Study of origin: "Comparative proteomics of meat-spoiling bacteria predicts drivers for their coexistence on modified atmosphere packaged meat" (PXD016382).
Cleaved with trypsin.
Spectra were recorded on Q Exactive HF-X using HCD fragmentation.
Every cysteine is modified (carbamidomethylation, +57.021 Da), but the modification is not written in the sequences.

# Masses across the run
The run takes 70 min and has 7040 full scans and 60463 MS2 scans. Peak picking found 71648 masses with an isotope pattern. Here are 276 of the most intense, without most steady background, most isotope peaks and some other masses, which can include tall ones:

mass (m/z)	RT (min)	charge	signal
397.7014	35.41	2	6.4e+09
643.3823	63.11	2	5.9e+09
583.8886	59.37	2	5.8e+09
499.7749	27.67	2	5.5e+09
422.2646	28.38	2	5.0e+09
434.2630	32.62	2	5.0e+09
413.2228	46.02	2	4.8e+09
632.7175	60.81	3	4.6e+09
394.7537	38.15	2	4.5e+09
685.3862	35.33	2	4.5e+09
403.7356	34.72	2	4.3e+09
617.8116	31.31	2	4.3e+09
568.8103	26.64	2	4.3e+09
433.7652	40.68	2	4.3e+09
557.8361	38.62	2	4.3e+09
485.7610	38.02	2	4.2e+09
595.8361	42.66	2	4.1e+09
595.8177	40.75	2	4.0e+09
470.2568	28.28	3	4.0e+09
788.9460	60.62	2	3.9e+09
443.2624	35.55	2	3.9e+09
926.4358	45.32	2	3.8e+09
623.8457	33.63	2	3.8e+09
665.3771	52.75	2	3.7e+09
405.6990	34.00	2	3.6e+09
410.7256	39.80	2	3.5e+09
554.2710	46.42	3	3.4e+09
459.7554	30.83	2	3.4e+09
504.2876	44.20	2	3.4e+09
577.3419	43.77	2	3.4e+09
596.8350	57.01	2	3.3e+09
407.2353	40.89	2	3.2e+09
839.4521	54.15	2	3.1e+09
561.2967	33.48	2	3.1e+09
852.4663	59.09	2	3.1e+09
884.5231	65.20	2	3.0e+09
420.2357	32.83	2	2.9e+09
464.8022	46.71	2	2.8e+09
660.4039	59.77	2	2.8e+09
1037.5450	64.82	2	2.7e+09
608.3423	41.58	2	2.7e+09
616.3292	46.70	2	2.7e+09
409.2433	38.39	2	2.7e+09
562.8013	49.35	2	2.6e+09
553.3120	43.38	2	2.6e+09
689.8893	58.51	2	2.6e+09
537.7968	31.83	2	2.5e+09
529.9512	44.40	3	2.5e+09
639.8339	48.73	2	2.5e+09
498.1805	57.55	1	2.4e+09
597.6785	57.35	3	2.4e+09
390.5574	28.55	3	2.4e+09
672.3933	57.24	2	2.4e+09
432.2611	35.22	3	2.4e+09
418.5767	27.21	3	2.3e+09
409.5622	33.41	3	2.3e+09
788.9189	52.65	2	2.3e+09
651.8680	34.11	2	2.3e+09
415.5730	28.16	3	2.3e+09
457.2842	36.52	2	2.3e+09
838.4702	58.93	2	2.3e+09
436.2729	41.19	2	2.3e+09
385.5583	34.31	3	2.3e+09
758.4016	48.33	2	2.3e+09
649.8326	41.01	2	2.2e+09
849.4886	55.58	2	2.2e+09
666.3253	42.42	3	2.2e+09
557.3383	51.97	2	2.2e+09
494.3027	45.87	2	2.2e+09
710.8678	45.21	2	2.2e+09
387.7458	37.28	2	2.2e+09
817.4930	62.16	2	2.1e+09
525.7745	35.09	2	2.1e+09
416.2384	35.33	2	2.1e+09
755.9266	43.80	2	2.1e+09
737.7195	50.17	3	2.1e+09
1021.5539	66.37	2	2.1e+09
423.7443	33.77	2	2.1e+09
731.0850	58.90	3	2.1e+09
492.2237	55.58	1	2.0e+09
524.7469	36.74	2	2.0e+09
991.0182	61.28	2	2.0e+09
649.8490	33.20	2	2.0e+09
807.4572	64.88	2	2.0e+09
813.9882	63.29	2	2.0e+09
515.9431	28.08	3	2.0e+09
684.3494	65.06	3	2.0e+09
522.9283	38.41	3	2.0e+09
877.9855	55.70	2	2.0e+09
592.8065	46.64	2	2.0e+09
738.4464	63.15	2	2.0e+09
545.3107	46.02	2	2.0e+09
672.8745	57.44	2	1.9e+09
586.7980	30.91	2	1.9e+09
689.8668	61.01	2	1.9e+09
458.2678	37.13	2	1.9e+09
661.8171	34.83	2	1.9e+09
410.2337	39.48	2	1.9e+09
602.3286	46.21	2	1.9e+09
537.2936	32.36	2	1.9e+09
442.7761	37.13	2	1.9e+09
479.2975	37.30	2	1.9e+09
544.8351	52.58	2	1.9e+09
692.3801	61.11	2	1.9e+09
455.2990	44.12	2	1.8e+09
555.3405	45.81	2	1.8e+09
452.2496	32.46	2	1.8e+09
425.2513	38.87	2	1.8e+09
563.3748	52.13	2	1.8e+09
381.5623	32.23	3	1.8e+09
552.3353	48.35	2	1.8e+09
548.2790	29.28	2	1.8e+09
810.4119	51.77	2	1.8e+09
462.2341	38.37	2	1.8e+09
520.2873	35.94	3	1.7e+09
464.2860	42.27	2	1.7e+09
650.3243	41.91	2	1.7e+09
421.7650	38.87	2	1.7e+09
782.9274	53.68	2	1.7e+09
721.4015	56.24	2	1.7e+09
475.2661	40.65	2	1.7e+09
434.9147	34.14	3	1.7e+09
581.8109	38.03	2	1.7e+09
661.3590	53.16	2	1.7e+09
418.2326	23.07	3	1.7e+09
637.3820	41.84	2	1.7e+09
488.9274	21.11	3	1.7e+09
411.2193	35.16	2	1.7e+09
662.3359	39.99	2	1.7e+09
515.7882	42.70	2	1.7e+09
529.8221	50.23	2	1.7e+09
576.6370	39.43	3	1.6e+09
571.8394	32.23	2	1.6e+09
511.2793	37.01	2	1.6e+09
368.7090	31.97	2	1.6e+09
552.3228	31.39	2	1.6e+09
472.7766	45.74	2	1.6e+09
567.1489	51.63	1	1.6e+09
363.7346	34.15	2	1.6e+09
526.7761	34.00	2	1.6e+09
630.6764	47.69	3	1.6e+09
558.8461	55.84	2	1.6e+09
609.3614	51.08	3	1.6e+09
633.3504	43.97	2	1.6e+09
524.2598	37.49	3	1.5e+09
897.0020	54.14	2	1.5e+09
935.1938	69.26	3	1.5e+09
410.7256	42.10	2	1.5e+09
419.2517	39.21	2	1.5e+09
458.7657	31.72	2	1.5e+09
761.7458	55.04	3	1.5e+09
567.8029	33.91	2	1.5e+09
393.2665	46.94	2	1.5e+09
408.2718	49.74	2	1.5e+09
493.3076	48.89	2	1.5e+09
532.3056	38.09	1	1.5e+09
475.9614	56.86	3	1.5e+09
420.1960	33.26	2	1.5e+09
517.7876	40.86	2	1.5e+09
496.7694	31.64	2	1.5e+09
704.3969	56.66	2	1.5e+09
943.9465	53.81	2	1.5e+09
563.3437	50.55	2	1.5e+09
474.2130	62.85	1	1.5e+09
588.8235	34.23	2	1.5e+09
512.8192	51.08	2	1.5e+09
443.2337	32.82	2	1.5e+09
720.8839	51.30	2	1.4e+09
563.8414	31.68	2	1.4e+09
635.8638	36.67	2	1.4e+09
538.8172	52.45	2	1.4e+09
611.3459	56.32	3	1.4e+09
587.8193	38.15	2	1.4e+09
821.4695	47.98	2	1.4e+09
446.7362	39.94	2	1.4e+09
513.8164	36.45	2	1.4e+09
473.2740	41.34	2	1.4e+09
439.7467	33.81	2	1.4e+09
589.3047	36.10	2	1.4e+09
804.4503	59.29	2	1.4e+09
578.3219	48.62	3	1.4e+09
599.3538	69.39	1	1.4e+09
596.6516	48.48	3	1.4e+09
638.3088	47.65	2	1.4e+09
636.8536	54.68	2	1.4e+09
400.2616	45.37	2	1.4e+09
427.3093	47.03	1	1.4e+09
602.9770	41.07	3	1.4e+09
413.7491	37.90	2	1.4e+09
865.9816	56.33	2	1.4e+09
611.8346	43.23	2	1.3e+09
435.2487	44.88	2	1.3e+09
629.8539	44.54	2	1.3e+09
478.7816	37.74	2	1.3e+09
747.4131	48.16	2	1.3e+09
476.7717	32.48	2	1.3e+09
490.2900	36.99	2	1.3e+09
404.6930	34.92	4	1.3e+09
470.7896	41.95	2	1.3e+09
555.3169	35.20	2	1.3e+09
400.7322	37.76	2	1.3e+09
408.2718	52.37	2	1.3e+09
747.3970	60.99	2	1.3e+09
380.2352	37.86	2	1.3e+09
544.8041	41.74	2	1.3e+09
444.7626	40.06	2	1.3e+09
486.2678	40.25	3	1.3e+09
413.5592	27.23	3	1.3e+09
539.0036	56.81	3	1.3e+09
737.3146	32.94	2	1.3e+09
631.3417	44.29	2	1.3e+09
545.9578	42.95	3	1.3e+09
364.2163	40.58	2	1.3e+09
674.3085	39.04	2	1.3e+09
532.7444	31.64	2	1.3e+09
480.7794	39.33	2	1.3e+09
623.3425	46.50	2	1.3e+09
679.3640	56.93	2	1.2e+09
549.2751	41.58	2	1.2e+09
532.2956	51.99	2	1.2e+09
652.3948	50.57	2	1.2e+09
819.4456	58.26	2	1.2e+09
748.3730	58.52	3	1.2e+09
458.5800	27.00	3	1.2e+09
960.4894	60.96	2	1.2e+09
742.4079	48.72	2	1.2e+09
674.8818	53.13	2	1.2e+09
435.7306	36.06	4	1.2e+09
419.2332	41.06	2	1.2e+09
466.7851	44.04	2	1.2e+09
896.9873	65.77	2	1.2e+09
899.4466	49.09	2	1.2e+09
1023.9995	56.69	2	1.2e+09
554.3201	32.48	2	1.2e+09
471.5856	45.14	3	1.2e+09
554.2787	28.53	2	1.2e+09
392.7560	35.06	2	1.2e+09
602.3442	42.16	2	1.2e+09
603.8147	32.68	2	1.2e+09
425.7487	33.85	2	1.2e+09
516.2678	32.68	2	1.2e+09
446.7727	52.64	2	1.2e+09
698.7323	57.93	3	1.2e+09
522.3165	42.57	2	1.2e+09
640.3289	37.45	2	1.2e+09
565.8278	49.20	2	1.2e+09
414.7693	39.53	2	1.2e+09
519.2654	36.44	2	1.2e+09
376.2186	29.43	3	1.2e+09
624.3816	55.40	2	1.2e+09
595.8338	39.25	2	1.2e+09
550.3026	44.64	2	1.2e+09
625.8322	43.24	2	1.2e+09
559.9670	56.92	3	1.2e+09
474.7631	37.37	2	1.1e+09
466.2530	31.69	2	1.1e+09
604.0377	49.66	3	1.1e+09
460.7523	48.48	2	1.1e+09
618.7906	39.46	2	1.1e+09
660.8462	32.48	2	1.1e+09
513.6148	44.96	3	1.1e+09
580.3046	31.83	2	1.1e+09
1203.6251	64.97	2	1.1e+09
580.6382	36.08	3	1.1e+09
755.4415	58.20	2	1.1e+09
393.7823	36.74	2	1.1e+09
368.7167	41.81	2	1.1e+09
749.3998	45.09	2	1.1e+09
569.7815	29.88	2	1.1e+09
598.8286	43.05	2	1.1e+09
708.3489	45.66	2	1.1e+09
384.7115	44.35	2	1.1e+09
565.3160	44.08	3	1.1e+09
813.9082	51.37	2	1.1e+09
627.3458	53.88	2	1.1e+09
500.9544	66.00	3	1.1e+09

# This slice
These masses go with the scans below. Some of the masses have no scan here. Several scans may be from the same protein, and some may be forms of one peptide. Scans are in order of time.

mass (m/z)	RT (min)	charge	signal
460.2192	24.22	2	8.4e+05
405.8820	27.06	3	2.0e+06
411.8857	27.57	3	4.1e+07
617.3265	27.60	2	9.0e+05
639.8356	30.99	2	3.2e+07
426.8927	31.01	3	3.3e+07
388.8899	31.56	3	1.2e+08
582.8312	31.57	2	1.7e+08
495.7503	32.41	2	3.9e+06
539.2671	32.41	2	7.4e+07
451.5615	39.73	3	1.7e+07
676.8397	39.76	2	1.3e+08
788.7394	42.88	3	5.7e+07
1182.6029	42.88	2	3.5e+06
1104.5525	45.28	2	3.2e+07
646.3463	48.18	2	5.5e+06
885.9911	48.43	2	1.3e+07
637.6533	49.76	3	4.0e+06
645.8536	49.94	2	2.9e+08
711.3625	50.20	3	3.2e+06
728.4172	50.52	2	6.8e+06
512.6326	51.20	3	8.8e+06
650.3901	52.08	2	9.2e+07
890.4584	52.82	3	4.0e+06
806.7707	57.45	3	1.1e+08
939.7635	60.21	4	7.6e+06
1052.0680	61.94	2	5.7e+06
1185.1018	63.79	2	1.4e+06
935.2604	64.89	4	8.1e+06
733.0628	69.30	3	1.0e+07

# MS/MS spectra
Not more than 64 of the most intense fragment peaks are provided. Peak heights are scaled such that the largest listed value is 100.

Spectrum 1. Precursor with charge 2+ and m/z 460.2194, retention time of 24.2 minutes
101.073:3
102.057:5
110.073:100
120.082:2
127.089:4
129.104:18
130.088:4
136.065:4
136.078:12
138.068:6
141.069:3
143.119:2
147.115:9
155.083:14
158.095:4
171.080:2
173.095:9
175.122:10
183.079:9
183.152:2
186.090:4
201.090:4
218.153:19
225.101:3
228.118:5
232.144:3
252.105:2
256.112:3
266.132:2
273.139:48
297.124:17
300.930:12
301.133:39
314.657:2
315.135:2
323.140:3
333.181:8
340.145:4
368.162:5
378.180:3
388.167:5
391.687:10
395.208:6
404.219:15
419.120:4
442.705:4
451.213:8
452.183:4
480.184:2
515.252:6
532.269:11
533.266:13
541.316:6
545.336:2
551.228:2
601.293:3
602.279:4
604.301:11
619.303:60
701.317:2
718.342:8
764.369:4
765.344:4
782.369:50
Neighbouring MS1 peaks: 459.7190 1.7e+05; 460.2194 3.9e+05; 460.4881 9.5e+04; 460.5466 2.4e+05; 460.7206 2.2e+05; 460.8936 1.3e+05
Interpreted peaks: 110.073: H immonium; 136.078: Y immonium; 158.095: y1-NH3; 175.122: y1; 225.101: internal SH; 232.144: y2; 273.139: a2; 301.133: b2; 378.180: y3-NH3; 388.167: b3; 391.687: y6²⁺; 395.208: y3; 451.213: precursor-H2O²⁺; 532.269: y4; 601.293: y5-H2O; 602.279: y5-NH3; 619.303: y5; 765.344: y6-NH3; 782.369: y6
ID: HYSHYGR
Confidence in the match: secure
Protein: DNA-directed RNA polymerase subunit beta (rpoB, A0A1D2JV75)

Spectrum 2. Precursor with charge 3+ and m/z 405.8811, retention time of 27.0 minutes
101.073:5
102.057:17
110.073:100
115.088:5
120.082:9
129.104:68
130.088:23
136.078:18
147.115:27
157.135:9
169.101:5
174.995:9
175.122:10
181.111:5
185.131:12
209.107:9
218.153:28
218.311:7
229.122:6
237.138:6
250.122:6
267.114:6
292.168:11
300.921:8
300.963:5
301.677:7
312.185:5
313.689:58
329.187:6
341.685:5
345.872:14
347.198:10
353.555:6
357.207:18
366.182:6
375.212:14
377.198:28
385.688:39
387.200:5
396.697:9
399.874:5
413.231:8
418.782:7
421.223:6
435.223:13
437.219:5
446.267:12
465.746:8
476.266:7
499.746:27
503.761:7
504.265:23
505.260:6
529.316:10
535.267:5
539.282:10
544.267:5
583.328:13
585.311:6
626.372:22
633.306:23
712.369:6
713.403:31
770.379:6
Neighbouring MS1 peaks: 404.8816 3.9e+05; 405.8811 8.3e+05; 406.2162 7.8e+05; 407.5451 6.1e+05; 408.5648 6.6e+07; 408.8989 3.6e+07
Interpreted peaks: 102.057: E immonium; 110.073: H immonium; 129.104: y1-H2O; 130.088: y1-NH3; 147.115: y1; 218.153: y2; 229.122: internal VE; 237.138: internal HV; 267.114: internal EH; 292.168: y5²⁺; 329.187: y3-H2O; 347.198: y3; 366.182: internal VEH; 385.688: b7²⁺; 399.874: precursor-H2O³⁺; 435.223: b8²⁺; 437.219: internal HVEA; 446.267: y4; 476.266: a5; 499.746: b9²⁺; 504.265: b5; 535.267: b10²⁺; 583.328: y5; 633.306: b6; 712.369: y6
ID: HD[Dehydrated]GIVEHVEAK
Confidence in the match: favoured
Protein: DNA-directed RNA polymerase subunit beta (rpoB, A0A1D2JV75), if the peptide is right

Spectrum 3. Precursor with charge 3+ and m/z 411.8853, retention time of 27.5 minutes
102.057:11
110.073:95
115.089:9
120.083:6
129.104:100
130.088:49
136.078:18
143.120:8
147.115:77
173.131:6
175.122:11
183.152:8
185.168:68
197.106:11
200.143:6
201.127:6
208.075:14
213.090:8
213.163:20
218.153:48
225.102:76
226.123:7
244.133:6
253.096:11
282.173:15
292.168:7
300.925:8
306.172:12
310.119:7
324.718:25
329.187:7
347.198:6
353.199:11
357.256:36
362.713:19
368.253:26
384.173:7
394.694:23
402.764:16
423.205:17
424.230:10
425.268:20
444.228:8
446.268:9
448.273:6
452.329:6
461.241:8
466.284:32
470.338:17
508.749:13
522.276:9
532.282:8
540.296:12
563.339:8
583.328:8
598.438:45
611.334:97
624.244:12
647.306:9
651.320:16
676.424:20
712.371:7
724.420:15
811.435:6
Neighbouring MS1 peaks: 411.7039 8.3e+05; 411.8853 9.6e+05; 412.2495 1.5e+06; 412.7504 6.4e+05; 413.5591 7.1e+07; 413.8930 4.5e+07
Interpreted peaks: 102.057: E immonium; 110.073: H immonium; 129.104: y1-H2O; 130.088: y1-NH3; 147.115: y1; 200.143: y2-H2O; 201.127: y2-NH3; 218.153: y2; 225.102: a2; 253.096: b2; 292.168: y5²⁺; 310.119: b3; 329.187: y3-H2O; 347.198: y3; 394.694: b7²⁺; 423.205: b4; 444.228: b8²⁺; 446.268: y4; 508.749: b9²⁺; 522.276: b5; 583.328: y5; 651.320: b6; 712.371: y6; 811.435: y7
ID: HDGIVEHVEAK
Confidence in the match: secure
Protein: DNA-directed RNA polymerase subunit beta (rpoB, A0A1D2JV75)

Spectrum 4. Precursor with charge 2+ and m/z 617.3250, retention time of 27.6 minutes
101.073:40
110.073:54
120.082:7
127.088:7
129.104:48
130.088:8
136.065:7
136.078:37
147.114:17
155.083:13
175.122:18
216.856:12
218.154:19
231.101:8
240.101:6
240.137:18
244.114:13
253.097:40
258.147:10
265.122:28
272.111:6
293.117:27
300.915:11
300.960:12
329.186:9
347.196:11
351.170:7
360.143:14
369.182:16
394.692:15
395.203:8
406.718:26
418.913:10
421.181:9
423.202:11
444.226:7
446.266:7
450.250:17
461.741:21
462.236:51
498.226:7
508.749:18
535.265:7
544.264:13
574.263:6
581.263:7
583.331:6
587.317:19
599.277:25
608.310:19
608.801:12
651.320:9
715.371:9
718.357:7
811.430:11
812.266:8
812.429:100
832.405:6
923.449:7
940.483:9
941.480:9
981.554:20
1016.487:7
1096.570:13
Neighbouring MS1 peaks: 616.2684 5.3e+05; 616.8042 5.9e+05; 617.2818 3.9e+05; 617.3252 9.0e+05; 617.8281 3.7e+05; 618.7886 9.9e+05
The same neutral mass as scan 3, at another charge and at about the same time. Recurring here: that scan's b8²⁺, b9²⁺, y1, y2, y3, y4, y5 and y7.
Interpreted peaks: 110.073: H immonium; 129.104: y1-H2O; 130.088: y1-NH3; 147.114: y1; 218.154: y2; 253.097: b2; 329.186: y3-H2O; 347.196: y3; 394.692: b7²⁺; 423.202: b4; 444.226: b8²⁺; 446.266: y4; 508.749: b9²⁺; 535.265: b10-H2O²⁺; 544.264: b10²⁺; 583.331: y5; 608.310: precursor-H2O²⁺; 608.801: precursor-NH3²⁺; 651.320: b6; 811.430: y7; 981.554: y9; 1016.487: b9; 1096.570: y10
ID: HDGIVEHVEAK
Confidence in the match: secure
Protein: DNA-directed RNA polymerase subunit beta (rpoB, A0A1D2JV75)
Looks chimeric with: YEQPQHGFAR [z=2] - 175.122: y1; 293.117: b2; 450.250: y4; 715.371: y6; 812.429: y7; 940.483: y8

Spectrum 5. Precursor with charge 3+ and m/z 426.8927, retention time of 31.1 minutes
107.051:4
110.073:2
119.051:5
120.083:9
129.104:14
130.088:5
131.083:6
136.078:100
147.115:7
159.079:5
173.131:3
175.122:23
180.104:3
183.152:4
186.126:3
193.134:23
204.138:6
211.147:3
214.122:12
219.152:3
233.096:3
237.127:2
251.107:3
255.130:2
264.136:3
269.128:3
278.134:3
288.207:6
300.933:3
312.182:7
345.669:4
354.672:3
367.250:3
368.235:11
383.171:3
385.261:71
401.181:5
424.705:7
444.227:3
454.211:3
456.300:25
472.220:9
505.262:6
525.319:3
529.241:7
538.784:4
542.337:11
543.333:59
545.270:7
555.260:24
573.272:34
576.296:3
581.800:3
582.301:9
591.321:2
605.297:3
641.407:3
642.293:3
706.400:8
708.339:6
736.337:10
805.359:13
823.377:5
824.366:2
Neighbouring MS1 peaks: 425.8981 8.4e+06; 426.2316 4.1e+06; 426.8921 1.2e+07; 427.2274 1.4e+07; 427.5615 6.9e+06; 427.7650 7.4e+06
Interpreted peaks: 131.083: internal SA-CO; 136.078: Y immonium; 159.079: internal SA; 175.122: y1; 183.152: internal PL-CO; 193.134: y3²⁺; 211.147: internal PL; 233.096: internal YS-H2O; 251.107: internal YS; 269.128: b2-NH3; 278.134: b5-H2O²⁺; 288.207: y2; 367.250: y3-H2O; 368.235: y3-NH3; 383.171: b3-H2O; 385.261: y3; 401.181: b3; 444.227: a4; 454.211: b4-H2O; 456.300: y4; 472.220: b4; 525.319: y5-H2O; 543.333: y5; 555.260: b5-H2O; 573.272: b5; 706.400: y6; 708.339: a6; 736.337: b6; 805.359: b7-H2O; 823.377: b7
ID: ERDATYSAPLR
Confidence in the match: secure
Protein: DNA-directed RNA polymerase subunit beta (rpoB, A0A1D2JV75)

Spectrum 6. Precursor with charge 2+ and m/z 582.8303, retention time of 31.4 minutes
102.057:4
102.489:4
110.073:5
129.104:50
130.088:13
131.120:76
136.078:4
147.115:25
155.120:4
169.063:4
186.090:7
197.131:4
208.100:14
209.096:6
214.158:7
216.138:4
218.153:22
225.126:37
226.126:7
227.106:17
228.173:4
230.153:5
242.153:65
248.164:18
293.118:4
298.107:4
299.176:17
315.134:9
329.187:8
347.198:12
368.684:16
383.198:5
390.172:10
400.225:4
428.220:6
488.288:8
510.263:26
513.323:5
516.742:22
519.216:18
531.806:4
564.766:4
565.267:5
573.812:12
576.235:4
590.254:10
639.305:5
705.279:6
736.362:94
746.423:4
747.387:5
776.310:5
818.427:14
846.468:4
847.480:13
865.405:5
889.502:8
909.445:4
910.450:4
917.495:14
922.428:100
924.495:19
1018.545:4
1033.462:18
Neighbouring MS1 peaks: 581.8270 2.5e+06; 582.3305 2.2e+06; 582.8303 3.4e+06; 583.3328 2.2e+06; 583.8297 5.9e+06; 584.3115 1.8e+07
Interpreted peaks: 102.057: E immonium; 129.104: y1-H2O; 130.088: y1-NH3; 147.115: y1; 230.153: y2-H2O; 248.164: y2; 747.387: b6; 818.427: b7; 889.502: a8; 917.495: b8; 1018.545: b9
ID: FRSENLAVTK
Confidence in the match: probable
Protein: DNA-directed RNA polymerase subunit beta (rpoB, A0A1D2JV75)

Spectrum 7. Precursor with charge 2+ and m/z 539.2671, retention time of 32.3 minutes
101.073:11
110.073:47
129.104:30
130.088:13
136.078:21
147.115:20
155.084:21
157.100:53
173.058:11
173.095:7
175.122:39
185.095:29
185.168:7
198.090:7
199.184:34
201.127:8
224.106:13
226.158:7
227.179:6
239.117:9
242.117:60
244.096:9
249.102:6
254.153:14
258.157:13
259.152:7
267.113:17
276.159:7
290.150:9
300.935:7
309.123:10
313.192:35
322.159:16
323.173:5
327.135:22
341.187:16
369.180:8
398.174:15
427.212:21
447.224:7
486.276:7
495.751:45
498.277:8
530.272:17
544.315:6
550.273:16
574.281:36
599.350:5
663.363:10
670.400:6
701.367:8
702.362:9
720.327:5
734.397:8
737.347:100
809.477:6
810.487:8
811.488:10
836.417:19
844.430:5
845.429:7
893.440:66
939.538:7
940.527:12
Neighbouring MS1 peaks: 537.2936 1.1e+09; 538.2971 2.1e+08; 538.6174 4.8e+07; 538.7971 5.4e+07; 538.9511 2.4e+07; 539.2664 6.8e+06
Interpreted peaks: 110.073: H immonium; 136.078: Y immonium; 155.084: internal PG; 157.100: a2; 175.122: y1; 185.095: b2; 224.106: b3-H2O; 242.117: b3; 254.153: internal PGV; 290.150: y2; 313.192: a4; 323.173: b4-H2O; 341.187: b4; 369.180: y5²⁺; 427.212: y3; 447.224: y7²⁺; 495.751: y8²⁺; 574.281: y4; 720.327: y5-NH3; 737.347: y5; 836.417: y6; 893.440: y7
ID: SPGVYFHDR
Confidence in the match: secure
Protein: DNA-directed RNA polymerase subunit beta (rpoB, A0A1D2JV75)

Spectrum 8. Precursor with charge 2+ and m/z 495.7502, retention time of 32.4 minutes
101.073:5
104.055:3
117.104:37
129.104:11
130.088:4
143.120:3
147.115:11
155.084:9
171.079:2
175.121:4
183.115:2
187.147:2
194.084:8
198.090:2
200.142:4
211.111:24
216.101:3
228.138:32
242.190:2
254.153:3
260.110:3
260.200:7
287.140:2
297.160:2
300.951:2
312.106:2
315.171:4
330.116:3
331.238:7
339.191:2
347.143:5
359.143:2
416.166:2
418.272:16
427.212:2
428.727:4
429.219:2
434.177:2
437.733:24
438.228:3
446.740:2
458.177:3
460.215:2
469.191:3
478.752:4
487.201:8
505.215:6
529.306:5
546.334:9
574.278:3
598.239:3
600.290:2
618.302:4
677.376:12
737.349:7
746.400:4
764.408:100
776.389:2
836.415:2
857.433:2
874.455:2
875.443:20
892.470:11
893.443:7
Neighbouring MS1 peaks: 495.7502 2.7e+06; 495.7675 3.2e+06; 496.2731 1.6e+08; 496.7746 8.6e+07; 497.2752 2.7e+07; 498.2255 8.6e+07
Relative to scan 7, the neutral mass is about 87.03 Da lighter. The two peak together, so the shorter may have broken off the longer in the ion source. Shared peaks include that scan's y1, y3, y4, y5, y6 and y7. Shifted by that mass: scan 7's b3 to 155.084 (b2 here), b4 to 254.153 (b3 here).
Interpreted peaks: 155.084: b2; 175.121: y1; 254.153: b3; 427.212: y3; 574.278: y4; 737.349: y5; 836.415: y6; 893.443: y7
ID: PGVYFHDR
Confidence in the match: probable
Protein: DNA-directed RNA polymerase subunit beta (rpoB, A0A1D2JV75)

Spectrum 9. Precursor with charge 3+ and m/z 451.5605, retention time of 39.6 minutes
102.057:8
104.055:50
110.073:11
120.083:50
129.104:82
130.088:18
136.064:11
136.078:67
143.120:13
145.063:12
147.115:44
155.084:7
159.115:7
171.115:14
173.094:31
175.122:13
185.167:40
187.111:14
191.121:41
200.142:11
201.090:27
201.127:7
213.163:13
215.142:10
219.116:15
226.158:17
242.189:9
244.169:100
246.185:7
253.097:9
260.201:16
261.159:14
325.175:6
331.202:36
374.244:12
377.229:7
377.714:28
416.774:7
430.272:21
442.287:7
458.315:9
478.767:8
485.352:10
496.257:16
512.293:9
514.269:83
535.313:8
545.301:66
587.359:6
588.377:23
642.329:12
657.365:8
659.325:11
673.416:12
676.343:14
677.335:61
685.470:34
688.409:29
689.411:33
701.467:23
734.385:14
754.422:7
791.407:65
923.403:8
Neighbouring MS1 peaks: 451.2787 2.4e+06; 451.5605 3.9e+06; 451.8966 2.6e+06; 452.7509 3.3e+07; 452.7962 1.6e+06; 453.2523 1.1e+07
Interpreted peaks: 102.057: a1; 104.055: M immonium; 129.104: y1-H2O; 130.088: y1-NH3; 136.078: Y immonium; 147.115: y1; 159.115: internal VS-CO; 187.111: internal VS; 191.121: b3-H2O²⁺; 226.158: y2-H2O; 244.169: y2; 331.202: y3; 430.272: y4; 496.257: b4-H2O; 514.269: b4; 545.301: y5; 659.325: b5-H2O; 676.343: y6; 677.335: b5; 923.403: b7
ID: ERLDYMDVSPK
Confidence in the match: secure
Protein: DNA-directed RNA polymerase subunit beta (rpoB, A0A1D2JV75)

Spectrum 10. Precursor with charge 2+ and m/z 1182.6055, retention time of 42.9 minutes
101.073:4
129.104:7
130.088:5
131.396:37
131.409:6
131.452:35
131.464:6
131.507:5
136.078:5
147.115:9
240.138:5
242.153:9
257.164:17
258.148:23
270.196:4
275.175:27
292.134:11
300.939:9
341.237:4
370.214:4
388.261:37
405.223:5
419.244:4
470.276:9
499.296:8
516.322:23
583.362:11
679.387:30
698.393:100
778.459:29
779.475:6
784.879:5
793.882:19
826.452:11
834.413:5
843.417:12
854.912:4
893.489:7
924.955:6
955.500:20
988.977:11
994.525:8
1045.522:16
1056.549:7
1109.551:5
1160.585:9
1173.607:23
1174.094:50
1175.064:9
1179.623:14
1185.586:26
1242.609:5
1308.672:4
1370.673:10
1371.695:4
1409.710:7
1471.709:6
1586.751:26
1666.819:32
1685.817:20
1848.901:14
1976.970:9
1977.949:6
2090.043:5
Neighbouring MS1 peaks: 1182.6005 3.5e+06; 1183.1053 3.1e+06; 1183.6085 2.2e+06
Interpreted peaks: 101.073: Q immonium; 129.104: y1-H2O; 130.088: y1-NH3; 136.078: Y immonium; 147.115: y1; 242.153: internal QL; 257.164: y2-H2O; 258.148: y2-NH3; 270.196: b2; 275.175: y2; 292.134: internal YQ; 341.237: b3; 370.214: internal QLQ; 388.261: y3; 470.276: b4; 499.296: y4-NH3; 516.322: y4; 583.362: b5; 679.387: y5; 698.393: b6; 778.459: y6; 784.879: b15-H2O²⁺; 793.882: b15²⁺; 826.452: b8; 834.413: b16-H2O²⁺; 843.417: b16²⁺; 893.489: y7; 924.955: b17²⁺; 955.500: b9; 988.977: b18²⁺; 994.525: y8; 1045.522: b19²⁺; 1056.549: b10; 1109.551: b20²⁺; 1173.607: precursor-H2O²⁺; 1174.094: precursor-NH3²⁺; 1179.623: y10; 1185.586: b11; 1242.609: b12; 1308.672: y11; 1370.673: b13; 1409.710: y12; 1471.709: b14; 1586.751: b15; 1666.819: y15; 1685.817: b16; 1848.901: b17; 1976.970: b18; 2090.043: b19
ID: RIAEIDGAETEGQTDVYQLQK
Confidence in the match: secure
Protein: DNA-directed RNA polymerase subunit beta (rpoB, A0A1D2JV75)

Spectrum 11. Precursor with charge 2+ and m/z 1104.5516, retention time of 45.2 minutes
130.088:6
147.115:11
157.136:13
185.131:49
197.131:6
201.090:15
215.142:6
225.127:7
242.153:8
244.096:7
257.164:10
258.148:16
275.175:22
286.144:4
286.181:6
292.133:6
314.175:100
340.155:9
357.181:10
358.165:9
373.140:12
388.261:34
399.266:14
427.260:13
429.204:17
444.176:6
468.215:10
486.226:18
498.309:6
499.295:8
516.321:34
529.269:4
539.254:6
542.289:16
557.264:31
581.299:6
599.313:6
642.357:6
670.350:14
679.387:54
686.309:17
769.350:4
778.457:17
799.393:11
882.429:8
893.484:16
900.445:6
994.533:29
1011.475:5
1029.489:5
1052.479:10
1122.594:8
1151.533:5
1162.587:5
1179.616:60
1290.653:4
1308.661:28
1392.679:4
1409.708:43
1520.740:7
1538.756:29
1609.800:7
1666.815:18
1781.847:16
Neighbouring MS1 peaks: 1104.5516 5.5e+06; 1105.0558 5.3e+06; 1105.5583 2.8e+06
Against scan 10, the neutral mass is about 156.11 Da lighter. Shared peaks include scan 10's y5, y6, y7, y8, y10, y11, y12 and y15. Moved by the same mass: that scan's b3 to 185.131 (b2 here), b4 to 314.175 (b3 here), b5 to 427.260 (b4 here), b6 to 542.289 (b5 here), b8 to 670.350 (b7 here).
Interpreted peaks: 130.088: y1-NH3; 147.115: y1; 157.136: a2; 185.131: b2; 201.090: internal AE; 242.153: internal QL; 244.096: internal DGA; 257.164: y2-H2O; 258.148: y2-NH3; 275.175: y2; 286.144: internal IDG; 286.181: a3; 292.133: internal YQ; 314.175: b3; 340.155: internal EID-H2O; 357.181: internal IDGA; 358.165: internal EID; 373.140: internal DGAE; 388.261: y3; 399.266: a4; 427.260: b4; 429.204: internal AEID; 498.309: y4-H2O; 499.295: y4-NH3; 516.321: y4; 542.289: b5; 581.299: b6-H2O; 599.313: b6; 642.357: a7; 670.350: b7; 679.387: y5; 778.457: y6; 799.393: b8; 882.429: b9-H2O; 893.484: y7; 900.445: b9; 994.533: y8; 1011.475: b10-H2O; 1029.489: b10; 1122.594: y9; 1162.587: y10-NH3; 1179.616: y10; 1290.653: y11-H2O; 1308.661: y11; 1392.679: y12-NH3; 1409.708: y12; 1520.740: y13-H2O; 1538.756: y13; 1609.800: y14; 1666.815: y15; 1781.847: y16
ID: IAEIDGAETEGQTDVYQLQK
Confidence in the match: secure
Protein: DNA-directed RNA polymerase subunit beta (rpoB, A0A1D2JV75)

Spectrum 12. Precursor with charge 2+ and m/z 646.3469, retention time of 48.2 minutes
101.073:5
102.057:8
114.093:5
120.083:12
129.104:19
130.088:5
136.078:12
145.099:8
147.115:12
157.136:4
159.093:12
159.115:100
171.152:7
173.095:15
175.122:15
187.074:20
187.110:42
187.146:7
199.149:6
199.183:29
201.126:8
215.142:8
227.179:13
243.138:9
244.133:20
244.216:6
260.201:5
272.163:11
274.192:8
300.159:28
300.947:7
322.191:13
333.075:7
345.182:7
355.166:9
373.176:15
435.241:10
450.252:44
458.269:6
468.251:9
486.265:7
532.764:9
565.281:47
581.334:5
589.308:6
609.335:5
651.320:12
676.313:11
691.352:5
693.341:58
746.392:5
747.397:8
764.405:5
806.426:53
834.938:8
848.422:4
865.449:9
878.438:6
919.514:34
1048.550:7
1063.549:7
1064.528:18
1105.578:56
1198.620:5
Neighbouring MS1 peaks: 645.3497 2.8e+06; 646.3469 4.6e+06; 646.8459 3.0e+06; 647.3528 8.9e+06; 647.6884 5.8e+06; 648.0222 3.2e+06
Interpreted peaks: 101.073: Q immonium; 102.057: E immonium; 120.083: F immonium; 159.115: a2; 175.122: y1; 187.074: internal GE; 187.110: b2; 199.183: internal LL-CO; 215.142: internal EL-CO; 227.179: internal LL; 243.138: internal EL; 244.133: b3; 300.159: internal GEL; 322.191: y2; 345.182: a4; 355.166: b4-H2O; 373.176: b4; 450.252: y3; 458.269: a5; 468.251: b5-H2O; 486.265: b5; 565.281: y4; 581.334: b6-H2O; 676.313: y5-NH3; 693.341: y5; 806.426: y6; 919.514: y7; 1048.550: y8; 1105.578: y9
ID: SVGELLQN[Deamidated]QFR
Confidence in the match: secure
Protein: DNA-directed RNA polymerase subunit beta (rpoB, A0A1D2JV75)

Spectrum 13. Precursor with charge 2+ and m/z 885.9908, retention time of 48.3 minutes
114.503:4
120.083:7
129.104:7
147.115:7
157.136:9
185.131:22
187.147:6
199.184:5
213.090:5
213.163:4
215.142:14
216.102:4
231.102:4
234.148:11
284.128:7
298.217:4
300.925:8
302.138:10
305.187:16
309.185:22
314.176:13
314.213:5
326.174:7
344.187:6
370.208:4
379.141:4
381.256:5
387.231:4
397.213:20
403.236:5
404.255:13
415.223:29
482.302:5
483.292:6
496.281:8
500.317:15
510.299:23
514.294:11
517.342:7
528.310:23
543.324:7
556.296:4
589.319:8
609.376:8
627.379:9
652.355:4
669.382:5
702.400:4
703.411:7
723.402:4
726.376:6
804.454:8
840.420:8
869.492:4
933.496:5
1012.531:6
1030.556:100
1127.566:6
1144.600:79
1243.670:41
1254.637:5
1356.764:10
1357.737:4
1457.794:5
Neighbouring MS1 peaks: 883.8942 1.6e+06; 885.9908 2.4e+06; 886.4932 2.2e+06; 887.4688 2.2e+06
Interpreted peaks: 129.104: y1-H2O; 147.115: y1; 157.136: a2; 185.131: b2; 187.147: internal TL-CO; 213.090: internal ET-H2O; 213.163: internal LV; 215.142: internal TL; 231.102: internal ET; 234.148: y2; 284.128: internal AET-H2O; 302.138: internal AET; 305.187: y3; 314.176: b3; 314.213: internal TLV; 326.174: internal ETL-H2O; 344.187: internal ETL; 387.231: y4-NH3; 397.213: b4-H2O; 404.255: y4; 415.223: b4; 500.317: y5-NH3; 510.299: b5-H2O; 517.342: y5; 528.310: b5; 627.379: b6; 703.411: y7; 804.454: y8; 933.496: y9; 1030.556: y10; 1127.566: y11-NH3; 1144.600: y11; 1243.670: y12; 1254.637: b12; 1356.764: y13; 1457.794: y14
ID: LAETLVNPETGEIVASK
Confidence in the match: secure
Protein: DNA-directed RNA polymerase subunit beta (rpoB, A0A1D2JV75)

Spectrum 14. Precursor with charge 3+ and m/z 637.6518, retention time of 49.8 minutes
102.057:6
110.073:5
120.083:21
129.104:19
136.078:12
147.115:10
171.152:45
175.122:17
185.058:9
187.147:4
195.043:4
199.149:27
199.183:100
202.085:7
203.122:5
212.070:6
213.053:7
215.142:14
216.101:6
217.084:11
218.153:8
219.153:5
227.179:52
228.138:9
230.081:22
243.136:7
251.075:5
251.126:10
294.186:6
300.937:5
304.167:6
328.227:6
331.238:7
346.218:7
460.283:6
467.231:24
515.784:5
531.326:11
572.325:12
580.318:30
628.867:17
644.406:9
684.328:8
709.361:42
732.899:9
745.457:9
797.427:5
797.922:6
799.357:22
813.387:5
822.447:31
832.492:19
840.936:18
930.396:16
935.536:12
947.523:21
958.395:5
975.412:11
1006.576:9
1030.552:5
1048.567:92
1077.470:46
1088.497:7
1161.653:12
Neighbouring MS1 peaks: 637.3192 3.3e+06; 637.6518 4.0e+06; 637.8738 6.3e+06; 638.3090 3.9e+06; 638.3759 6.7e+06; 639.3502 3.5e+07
Interpreted peaks: 102.057: E immonium; 136.078: Y immonium; 175.122: y1; 202.085: a2; 212.070: b2-H2O; 213.053: b2-NH3; 230.081: b2; 304.167: y2; 467.231: y3; 580.318: y4; 709.361: y5; 732.899: y12²⁺; 797.427: y13²⁺; 822.447: y6; 840.936: y14²⁺; 935.536: y7; 958.395: b9-NH3; 975.412: b9; 1006.576: y8; 1088.497: b10
ID: DNSENTDKALLEIYER selected as M+1
Confidence in the match: secure
Protein: DNA-directed RNA polymerase subunit beta (rpoB, A0A1D2JV75)

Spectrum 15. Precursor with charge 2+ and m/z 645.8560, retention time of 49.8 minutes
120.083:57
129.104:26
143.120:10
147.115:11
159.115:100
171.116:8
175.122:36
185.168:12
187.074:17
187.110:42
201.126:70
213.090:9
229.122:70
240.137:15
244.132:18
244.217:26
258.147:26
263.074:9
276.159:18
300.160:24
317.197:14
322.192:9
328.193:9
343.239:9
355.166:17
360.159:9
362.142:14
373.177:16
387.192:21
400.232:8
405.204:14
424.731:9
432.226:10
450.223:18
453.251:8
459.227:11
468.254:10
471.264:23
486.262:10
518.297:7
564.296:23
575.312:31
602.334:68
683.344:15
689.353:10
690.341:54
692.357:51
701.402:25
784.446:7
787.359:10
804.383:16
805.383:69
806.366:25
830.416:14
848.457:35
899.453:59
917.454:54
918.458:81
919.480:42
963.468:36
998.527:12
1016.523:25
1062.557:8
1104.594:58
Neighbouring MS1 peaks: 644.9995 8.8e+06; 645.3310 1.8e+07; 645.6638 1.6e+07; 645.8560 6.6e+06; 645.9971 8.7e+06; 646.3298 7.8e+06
Compared with scan 12, the neutral mass is about 0.98 Da lighter. The peaks in common include scan 12's b2, b3, b4, b5, y1 and y2. Moved by the same mass: scan 12's y4 to 564.296, y5 to 692.357, y9 to 1104.594.
Interpreted peaks: 120.083: F immonium; 159.115: a2; 175.122: y1; 187.110: b2; 244.132: b3; 300.160: internal GEL; 322.192: y2; 355.166: b4-H2O; 373.177: b4; 468.254: b5-H2O; 486.262: b5; 564.296: y4; 602.334: y10²⁺; 692.357: y5; 1104.594: y9
ID: SVGELLQNQFR
Confidence in the match: secure
Protein: DNA-directed RNA polymerase subunit beta (rpoB, A0A1D2JV75)
Looks chimeric with: VGDKAPDFSVLDNGLEEK [z=3] - 147.115: y1; 276.159: y2; 405.204: y3; 471.264: b5; 575.312: y5; 683.344: b7; 689.353: y6; 804.383: y7; 830.416: b8; 917.454: b9; 1016.523: b10

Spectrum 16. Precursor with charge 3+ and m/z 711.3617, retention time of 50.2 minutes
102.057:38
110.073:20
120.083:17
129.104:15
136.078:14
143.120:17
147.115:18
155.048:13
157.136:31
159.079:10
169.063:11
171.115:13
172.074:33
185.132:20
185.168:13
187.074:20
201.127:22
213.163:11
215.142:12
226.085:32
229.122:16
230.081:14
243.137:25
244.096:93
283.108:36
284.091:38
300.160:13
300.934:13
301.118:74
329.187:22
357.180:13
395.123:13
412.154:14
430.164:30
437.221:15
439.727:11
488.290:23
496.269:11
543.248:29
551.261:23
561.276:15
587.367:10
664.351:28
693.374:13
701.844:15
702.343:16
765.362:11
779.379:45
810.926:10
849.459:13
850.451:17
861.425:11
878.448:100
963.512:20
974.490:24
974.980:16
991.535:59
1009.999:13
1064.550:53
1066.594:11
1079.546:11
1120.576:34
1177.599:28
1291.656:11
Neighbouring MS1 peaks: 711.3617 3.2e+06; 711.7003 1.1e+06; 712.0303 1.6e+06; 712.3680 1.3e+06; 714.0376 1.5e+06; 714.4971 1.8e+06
Interpreted peaks: 102.057: E immonium; 110.073: H immonium; 120.083: F immonium; 136.078: Y immonium; 157.136: a2; 185.132: b2; 496.269: y8²⁺; 974.490: y17²⁺; 991.535: y8; 1009.999: y18²⁺; 1120.576: y9; 1177.599: y10
ID: LAGNDYAHLGETFTLERPQ
Confidence in the match: probable
Protein: Flavin reductase family protein (CNY62_05595, A0A1D2LNI1)

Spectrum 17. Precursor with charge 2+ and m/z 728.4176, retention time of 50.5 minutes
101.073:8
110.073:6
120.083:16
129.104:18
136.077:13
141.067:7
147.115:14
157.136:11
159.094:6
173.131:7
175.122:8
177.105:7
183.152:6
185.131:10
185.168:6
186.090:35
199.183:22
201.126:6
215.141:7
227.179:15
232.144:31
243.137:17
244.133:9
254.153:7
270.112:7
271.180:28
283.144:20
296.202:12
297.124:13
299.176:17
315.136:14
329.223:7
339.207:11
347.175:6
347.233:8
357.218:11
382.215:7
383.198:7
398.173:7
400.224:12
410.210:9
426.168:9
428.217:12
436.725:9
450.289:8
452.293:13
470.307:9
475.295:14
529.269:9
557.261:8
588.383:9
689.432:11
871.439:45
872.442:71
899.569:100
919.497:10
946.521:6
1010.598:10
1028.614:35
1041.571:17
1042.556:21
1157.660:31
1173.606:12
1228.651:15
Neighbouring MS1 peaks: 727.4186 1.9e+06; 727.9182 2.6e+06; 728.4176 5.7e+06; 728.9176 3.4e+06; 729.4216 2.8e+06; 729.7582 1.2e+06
Interpreted peaks: 101.073: Q immonium; 129.104: y1-H2O; 147.115: y1; 186.090: b3; 271.180: a4; 299.176: b4; 329.223: y3-H2O; 347.233: y3; 400.224: a5; 410.210: b5-H2O; 428.217: b5; 450.289: y8²⁺; 475.295: y4; 529.269: a6; 557.261: b6; 588.383: y5; 689.432: y6; 899.569: y8; 1010.598: y9-H2O; 1028.614: y9; 1157.660: y10
ID: GGALEEPITIQSIK
Confidence in the match: secure
Protein: DNA-directed RNA polymerase subunit beta (rpoB, A0A1D2JV75)

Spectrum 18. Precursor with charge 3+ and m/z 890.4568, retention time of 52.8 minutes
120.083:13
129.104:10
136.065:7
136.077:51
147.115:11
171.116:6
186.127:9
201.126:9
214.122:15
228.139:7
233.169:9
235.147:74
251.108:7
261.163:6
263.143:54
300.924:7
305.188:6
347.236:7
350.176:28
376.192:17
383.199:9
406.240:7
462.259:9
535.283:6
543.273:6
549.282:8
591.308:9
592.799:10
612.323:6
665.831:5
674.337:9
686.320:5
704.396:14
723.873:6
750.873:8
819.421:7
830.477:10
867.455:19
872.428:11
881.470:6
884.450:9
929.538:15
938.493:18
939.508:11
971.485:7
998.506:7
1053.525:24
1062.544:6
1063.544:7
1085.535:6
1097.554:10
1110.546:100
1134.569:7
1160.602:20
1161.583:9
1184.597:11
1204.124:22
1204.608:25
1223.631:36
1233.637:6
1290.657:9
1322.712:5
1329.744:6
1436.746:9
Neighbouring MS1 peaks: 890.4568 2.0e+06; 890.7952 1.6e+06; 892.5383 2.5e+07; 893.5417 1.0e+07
Interpreted peaks: 129.104: y1-H2O; 136.077: Y immonium; 147.115: y1; 171.116: internal IG; 186.127: internal VN-CO; 201.126: internal TV; 214.122: internal VN; 235.147: a2; 251.108: internal YS; 263.143: b2; 347.236: y3; 350.176: b3; 462.259: y4; 591.308: y5; 612.323: y11²⁺; 665.831: b12-NH3²⁺; 674.337: b12²⁺; 704.396: y6; 723.873: b13²⁺; 867.455: y7; 884.450: precursor-H2O³⁺; 938.493: y8; 939.508: y17²⁺; 1053.525: y9; 1110.546: y10; 1134.569: b10; 1160.602: y21²⁺; 1204.124: y22²⁺; 1223.631: y11; 1233.637: b11; 1322.712: y12; 1436.746: y13
ID: VYSPTDEDKVVNVIGN[Deamidated]AYLEDTVK
Confidence in the match: secure
Protein: DNA-directed RNA polymerase subunit beta (rpoB, A0A1D2JV75)

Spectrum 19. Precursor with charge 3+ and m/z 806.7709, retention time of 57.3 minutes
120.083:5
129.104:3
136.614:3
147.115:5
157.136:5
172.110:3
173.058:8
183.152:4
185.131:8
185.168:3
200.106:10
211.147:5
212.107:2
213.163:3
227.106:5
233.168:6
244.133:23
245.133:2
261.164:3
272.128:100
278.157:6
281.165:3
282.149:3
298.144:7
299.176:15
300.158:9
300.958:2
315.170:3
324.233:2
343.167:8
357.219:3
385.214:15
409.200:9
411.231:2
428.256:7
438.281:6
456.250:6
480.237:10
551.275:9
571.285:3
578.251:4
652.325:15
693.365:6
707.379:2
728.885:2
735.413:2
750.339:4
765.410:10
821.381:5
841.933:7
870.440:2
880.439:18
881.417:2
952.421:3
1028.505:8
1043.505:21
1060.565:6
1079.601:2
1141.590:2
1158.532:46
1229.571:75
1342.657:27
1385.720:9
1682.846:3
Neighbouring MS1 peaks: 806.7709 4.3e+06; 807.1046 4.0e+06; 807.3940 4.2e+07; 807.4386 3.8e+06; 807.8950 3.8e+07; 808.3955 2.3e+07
Interpreted peaks: 120.083: F immonium; 172.110: a2; 200.106: b2; 281.165: b3-H2O; 282.149: b3-NH3; 299.176: b3; 693.365: y13²⁺; 707.379: y20³⁺; 728.885: y14²⁺; 841.933: y16²⁺; 870.440: y8; 1028.505: y10; 1060.565: y20²⁺; 1141.590: y11; 1385.720: y13; 1682.846: y16
ID: QAVPLLNPEAPFIGTGMEHVAAR
Confidence in the match: probable
Protein: DNA-directed RNA polymerase subunit beta (rpoB, A0A1D2JV75)
Looks chimeric with: DGVIADYDITAAMMK [z=2] - 147.115: y1; 173.058: b2; 272.128: b3; 278.157: y2; 385.214: b4; 409.200: y3; 456.250: b5; 480.237: y4; 551.275: y5; 571.285: b6; 652.325: y6; 765.410: y7; 880.439: y8; 1043.505: y9; 1158.532: y10; 1229.571: y11; 1342.657: y12

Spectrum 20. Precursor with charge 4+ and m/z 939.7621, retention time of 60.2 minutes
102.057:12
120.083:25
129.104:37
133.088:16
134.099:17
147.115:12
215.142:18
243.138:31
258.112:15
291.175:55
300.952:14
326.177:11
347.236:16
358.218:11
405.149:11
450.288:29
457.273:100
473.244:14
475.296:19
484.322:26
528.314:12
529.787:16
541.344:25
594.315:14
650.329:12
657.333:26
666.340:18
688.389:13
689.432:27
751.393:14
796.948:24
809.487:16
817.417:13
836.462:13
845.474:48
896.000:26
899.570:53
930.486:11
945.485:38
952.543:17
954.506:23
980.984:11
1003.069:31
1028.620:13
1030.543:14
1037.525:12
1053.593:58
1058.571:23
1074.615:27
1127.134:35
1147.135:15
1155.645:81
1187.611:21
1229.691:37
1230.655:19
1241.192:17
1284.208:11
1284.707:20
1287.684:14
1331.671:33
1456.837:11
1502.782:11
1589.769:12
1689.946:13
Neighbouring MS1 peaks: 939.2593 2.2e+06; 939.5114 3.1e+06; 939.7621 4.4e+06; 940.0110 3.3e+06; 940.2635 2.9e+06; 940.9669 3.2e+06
Interpreted peaks: 102.057: E immonium; 120.083: F immonium; 129.104: y1-H2O; 147.115: y1; 215.142: internal TL; 243.138: internal LE; 258.112: internal EQ; 347.236: y3; 405.149: internal M[Oxidation]EQ; 450.288: y8²⁺; 473.244: b8²⁺; 475.296: y4; 529.787: b9²⁺; 541.344: b5; 594.315: b10²⁺; 657.333: b12-H2O²⁺; 666.340: b12²⁺; 689.432: y6; 751.393: b14²⁺; 796.948: y15²⁺; 836.462: y16-H2O²⁺; 845.474: y16²⁺; 896.000: y17²⁺; 899.570: y8; 945.485: b8; 952.543: y18²⁺; 1003.069: y19²⁺; 1028.620: y9; 1053.593: y20²⁺; 1058.571: b9; 1127.134: y21²⁺; 1147.135: y22-NH3²⁺; 1155.645: y22²⁺; 1187.611: b10; 1284.208: y25²⁺; 1284.707: y25²⁺ isotope; 1331.671: b12; 1689.946: y16
ID: KLDAIM[Oxidation]EQLESGLGFTTLTPHGGALEEPITIQSIK selected as M+2
Confidence in the match: secure
Protein: DNA-directed RNA polymerase subunit beta (rpoB, A0A1D2JV75)

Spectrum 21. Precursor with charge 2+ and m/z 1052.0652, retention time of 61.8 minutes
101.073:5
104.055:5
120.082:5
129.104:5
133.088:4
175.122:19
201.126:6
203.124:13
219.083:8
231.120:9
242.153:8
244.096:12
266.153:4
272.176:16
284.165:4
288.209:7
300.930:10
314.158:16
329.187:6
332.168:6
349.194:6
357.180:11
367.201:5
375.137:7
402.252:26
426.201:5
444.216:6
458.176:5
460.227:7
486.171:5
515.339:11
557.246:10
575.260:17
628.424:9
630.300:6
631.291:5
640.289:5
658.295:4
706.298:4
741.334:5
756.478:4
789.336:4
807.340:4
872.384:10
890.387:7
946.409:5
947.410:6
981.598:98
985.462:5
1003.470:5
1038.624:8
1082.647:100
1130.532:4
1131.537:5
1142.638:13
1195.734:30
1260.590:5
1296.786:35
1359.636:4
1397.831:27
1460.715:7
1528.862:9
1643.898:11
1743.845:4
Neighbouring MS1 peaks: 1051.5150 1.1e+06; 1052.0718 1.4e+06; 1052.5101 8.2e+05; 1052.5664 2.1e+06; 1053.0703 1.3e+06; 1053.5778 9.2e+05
Interpreted peaks: 101.073: Q immonium; 104.055: M immonium; 175.122: y1; 201.126: internal SI; 219.083: b2; 242.153: internal IQ; 244.096: internal QD; 288.209: y2; 314.158: b3-H2O; 329.187: internal SIQ; 332.168: b3; 357.180: internal IQD; 375.137: internal QDM; 402.252: y3; 444.216: internal SIQD; 460.227: b4; 515.339: y4; 557.246: b5-H2O; 575.260: b5; 628.424: y5; 706.298: b6; 756.478: y6; 789.336: b7-H2O; 807.340: b7; 890.387: b8-H2O; 981.598: y8; 1003.470: b9-H2O; 1082.647: y9; 1195.734: y10; 1296.786: y11; 1397.831: y12; 1528.862: y13; 1643.898: y14
ID: MSIQDMTTITPQQLINIR
Confidence in the match: secure
Protein: DNA-directed RNA polymerase subunit beta (rpoB, A0A1D2JV75)

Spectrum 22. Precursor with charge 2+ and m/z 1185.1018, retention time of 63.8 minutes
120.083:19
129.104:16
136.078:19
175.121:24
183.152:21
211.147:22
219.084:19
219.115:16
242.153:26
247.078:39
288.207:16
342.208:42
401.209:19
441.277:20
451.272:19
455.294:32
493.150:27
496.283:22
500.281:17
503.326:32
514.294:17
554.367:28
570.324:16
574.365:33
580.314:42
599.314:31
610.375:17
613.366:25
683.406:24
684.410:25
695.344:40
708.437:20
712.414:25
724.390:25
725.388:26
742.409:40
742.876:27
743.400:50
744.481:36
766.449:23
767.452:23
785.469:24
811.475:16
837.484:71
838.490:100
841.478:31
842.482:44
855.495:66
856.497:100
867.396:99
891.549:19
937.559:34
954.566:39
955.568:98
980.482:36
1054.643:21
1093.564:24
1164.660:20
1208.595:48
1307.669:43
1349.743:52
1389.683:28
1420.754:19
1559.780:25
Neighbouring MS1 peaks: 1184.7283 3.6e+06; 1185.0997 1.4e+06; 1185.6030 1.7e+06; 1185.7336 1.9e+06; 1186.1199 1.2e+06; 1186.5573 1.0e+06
Interpreted peaks: 120.083: F immonium; 136.078: Y immonium; 175.121: y1; 242.153: b3; 288.207: y2; 342.208: internal EIV; 441.277: internal IVDL; 451.272: y3; 580.314: y4; 695.344: y5; 867.396: y7; 980.482: y8; 1093.564: y9; 1208.595: y10; 1307.669: y11; 1420.754: y12
ID: ALGFSTDQEIVDLIGDN[Deamidated]EYLR
Confidence in the match: secure
Protein: DNA-directed RNA polymerase subunit beta (rpoB, A0A1D2JV75)

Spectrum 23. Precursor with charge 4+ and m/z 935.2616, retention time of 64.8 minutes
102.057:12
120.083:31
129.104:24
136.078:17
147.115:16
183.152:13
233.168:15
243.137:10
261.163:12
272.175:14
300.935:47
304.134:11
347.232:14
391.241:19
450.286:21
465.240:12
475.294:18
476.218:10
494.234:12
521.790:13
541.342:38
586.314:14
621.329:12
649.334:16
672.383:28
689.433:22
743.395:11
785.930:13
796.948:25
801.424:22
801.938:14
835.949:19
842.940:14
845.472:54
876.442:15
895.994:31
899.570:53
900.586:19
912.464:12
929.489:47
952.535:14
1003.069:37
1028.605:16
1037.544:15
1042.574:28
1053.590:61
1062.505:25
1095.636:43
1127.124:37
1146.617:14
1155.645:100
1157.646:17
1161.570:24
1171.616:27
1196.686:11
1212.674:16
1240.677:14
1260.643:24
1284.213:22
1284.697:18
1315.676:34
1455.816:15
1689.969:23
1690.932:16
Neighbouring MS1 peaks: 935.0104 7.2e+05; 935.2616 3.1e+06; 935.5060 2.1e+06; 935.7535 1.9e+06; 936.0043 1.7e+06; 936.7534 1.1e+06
Compared with scan 17, the neutral mass is about 2282.20 Da heavier. Recurring here: scan 17's y1, y3, y4, y6, y8, y8²⁺, y9 and y10.
Interpreted peaks: 102.057: E immonium; 120.083: F immonium; 129.104: y1-H2O; 147.115: y1; 243.137: internal LE; 347.232: y3; 450.286: y8²⁺; 465.240: b8²⁺; 475.294: y4; 521.790: b9²⁺; 541.342: b5; 586.314: b10²⁺; 649.334: b12-H2O²⁺; 672.383: b6; 689.433: y6; 743.395: b14²⁺; 796.948: y15²⁺; 801.424: b7; 845.472: y16²⁺; 895.994: y17²⁺; 899.570: y8; 912.464: b8-NH3; 929.489: b8; 952.535: y18²⁺; 1003.069: y19²⁺; 1028.605: y9; 1042.574: b9; 1053.590: y20²⁺; 1127.124: y21²⁺; 1146.617: y22-H2O²⁺; 1155.645: y22²⁺; 1157.646: y10; 1171.616: b10; 1240.677: y24²⁺; 1284.213: y25²⁺; 1315.676: b12; 1455.816: y14
ID: KLDAIMEQLESGLGFTTLTPHGGALEEPITIQSIK
Confidence in the match: secure
Protein: DNA-directed RNA polymerase subunit beta (rpoB, A0A1D2JV75)

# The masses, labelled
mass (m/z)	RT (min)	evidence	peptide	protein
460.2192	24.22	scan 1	HYSHYGR	rpoB
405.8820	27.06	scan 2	HD[Dehydrated]GIVEHVEAK (uncertain)	rpoB, if the peptide is right
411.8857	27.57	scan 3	HDGIVEHVEAK	rpoB
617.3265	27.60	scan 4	HDGIVEHVEAK	rpoB
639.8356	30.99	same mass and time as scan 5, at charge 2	ERDATYSAPLR	rpoB
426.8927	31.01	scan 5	ERDATYSAPLR	rpoB
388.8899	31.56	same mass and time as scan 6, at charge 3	FRSENLAVTK	rpoB
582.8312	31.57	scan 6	FRSENLAVTK	rpoB
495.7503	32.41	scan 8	PGVYFHDR	rpoB
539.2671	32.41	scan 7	SPGVYFHDR	rpoB
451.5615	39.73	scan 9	ERLDYMDVSPK	rpoB
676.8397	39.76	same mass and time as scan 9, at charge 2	ERLDYMDVSPK	rpoB
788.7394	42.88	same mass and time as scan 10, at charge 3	RIAEIDGAETEGQTDVYQLQK	rpoB
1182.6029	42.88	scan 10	RIAEIDGAETEGQTDVYQLQK	rpoB
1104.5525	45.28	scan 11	IAEIDGAETEGQTDVYQLQK	rpoB
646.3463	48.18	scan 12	SVGELLQN[Deamidated]QFR	rpoB
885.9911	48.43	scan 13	LAETLVNPETGEIVASK	rpoB
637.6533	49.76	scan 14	DNSENTDKALLEIYER selected as M+1	rpoB
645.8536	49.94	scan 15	SVGELLQNQFR	rpoB
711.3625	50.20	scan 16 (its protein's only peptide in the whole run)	LAGNDYAHLGETFTLERPQ	Flavin reductase family protein (A0A1D2LNI1) (rests on one peptide)
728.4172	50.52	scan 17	GGALEEPITIQSIK	rpoB
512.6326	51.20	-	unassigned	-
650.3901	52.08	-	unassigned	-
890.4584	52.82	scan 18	VYSPTDEDKVVNVIGN[Deamidated]AYLEDTVK	rpoB
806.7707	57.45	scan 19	QAVPLLNPEAPFIGTGMEHVAAR	rpoB
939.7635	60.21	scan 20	KLDAIM[Oxidation]EQLESGLGFTTLTPHGGALEEPITIQSIK selected as M+2	rpoB
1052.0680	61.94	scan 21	MSIQDMTTITPQQLINIR	rpoB
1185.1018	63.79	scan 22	ALGFSTDQEIVDLIGDN[Deamidated]EYLR	rpoB
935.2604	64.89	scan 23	KLDAIMEQLESGLGFTTLTPHGGALEEPITIQSIK	rpoB
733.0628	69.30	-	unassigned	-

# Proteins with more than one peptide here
- Scans 1, 3, 4, 5, 6, 7, 8, 9, 10, 11, 12, 13, 14, 15, 17, 18, 19, 20, 21, 22 and 23: 18 peptides of DNA-directed RNA polymerase subunit beta (rpoB, A0A1D2JV75). These scans cover residues 83-93, 141-149, 198-218, 224-239, 290-306, 314-372, 409-419, 433-450, 505-511, 594-614, 644-666, 676-686 and 692-712 of its 1186 residues. Scan 2 may belong here too.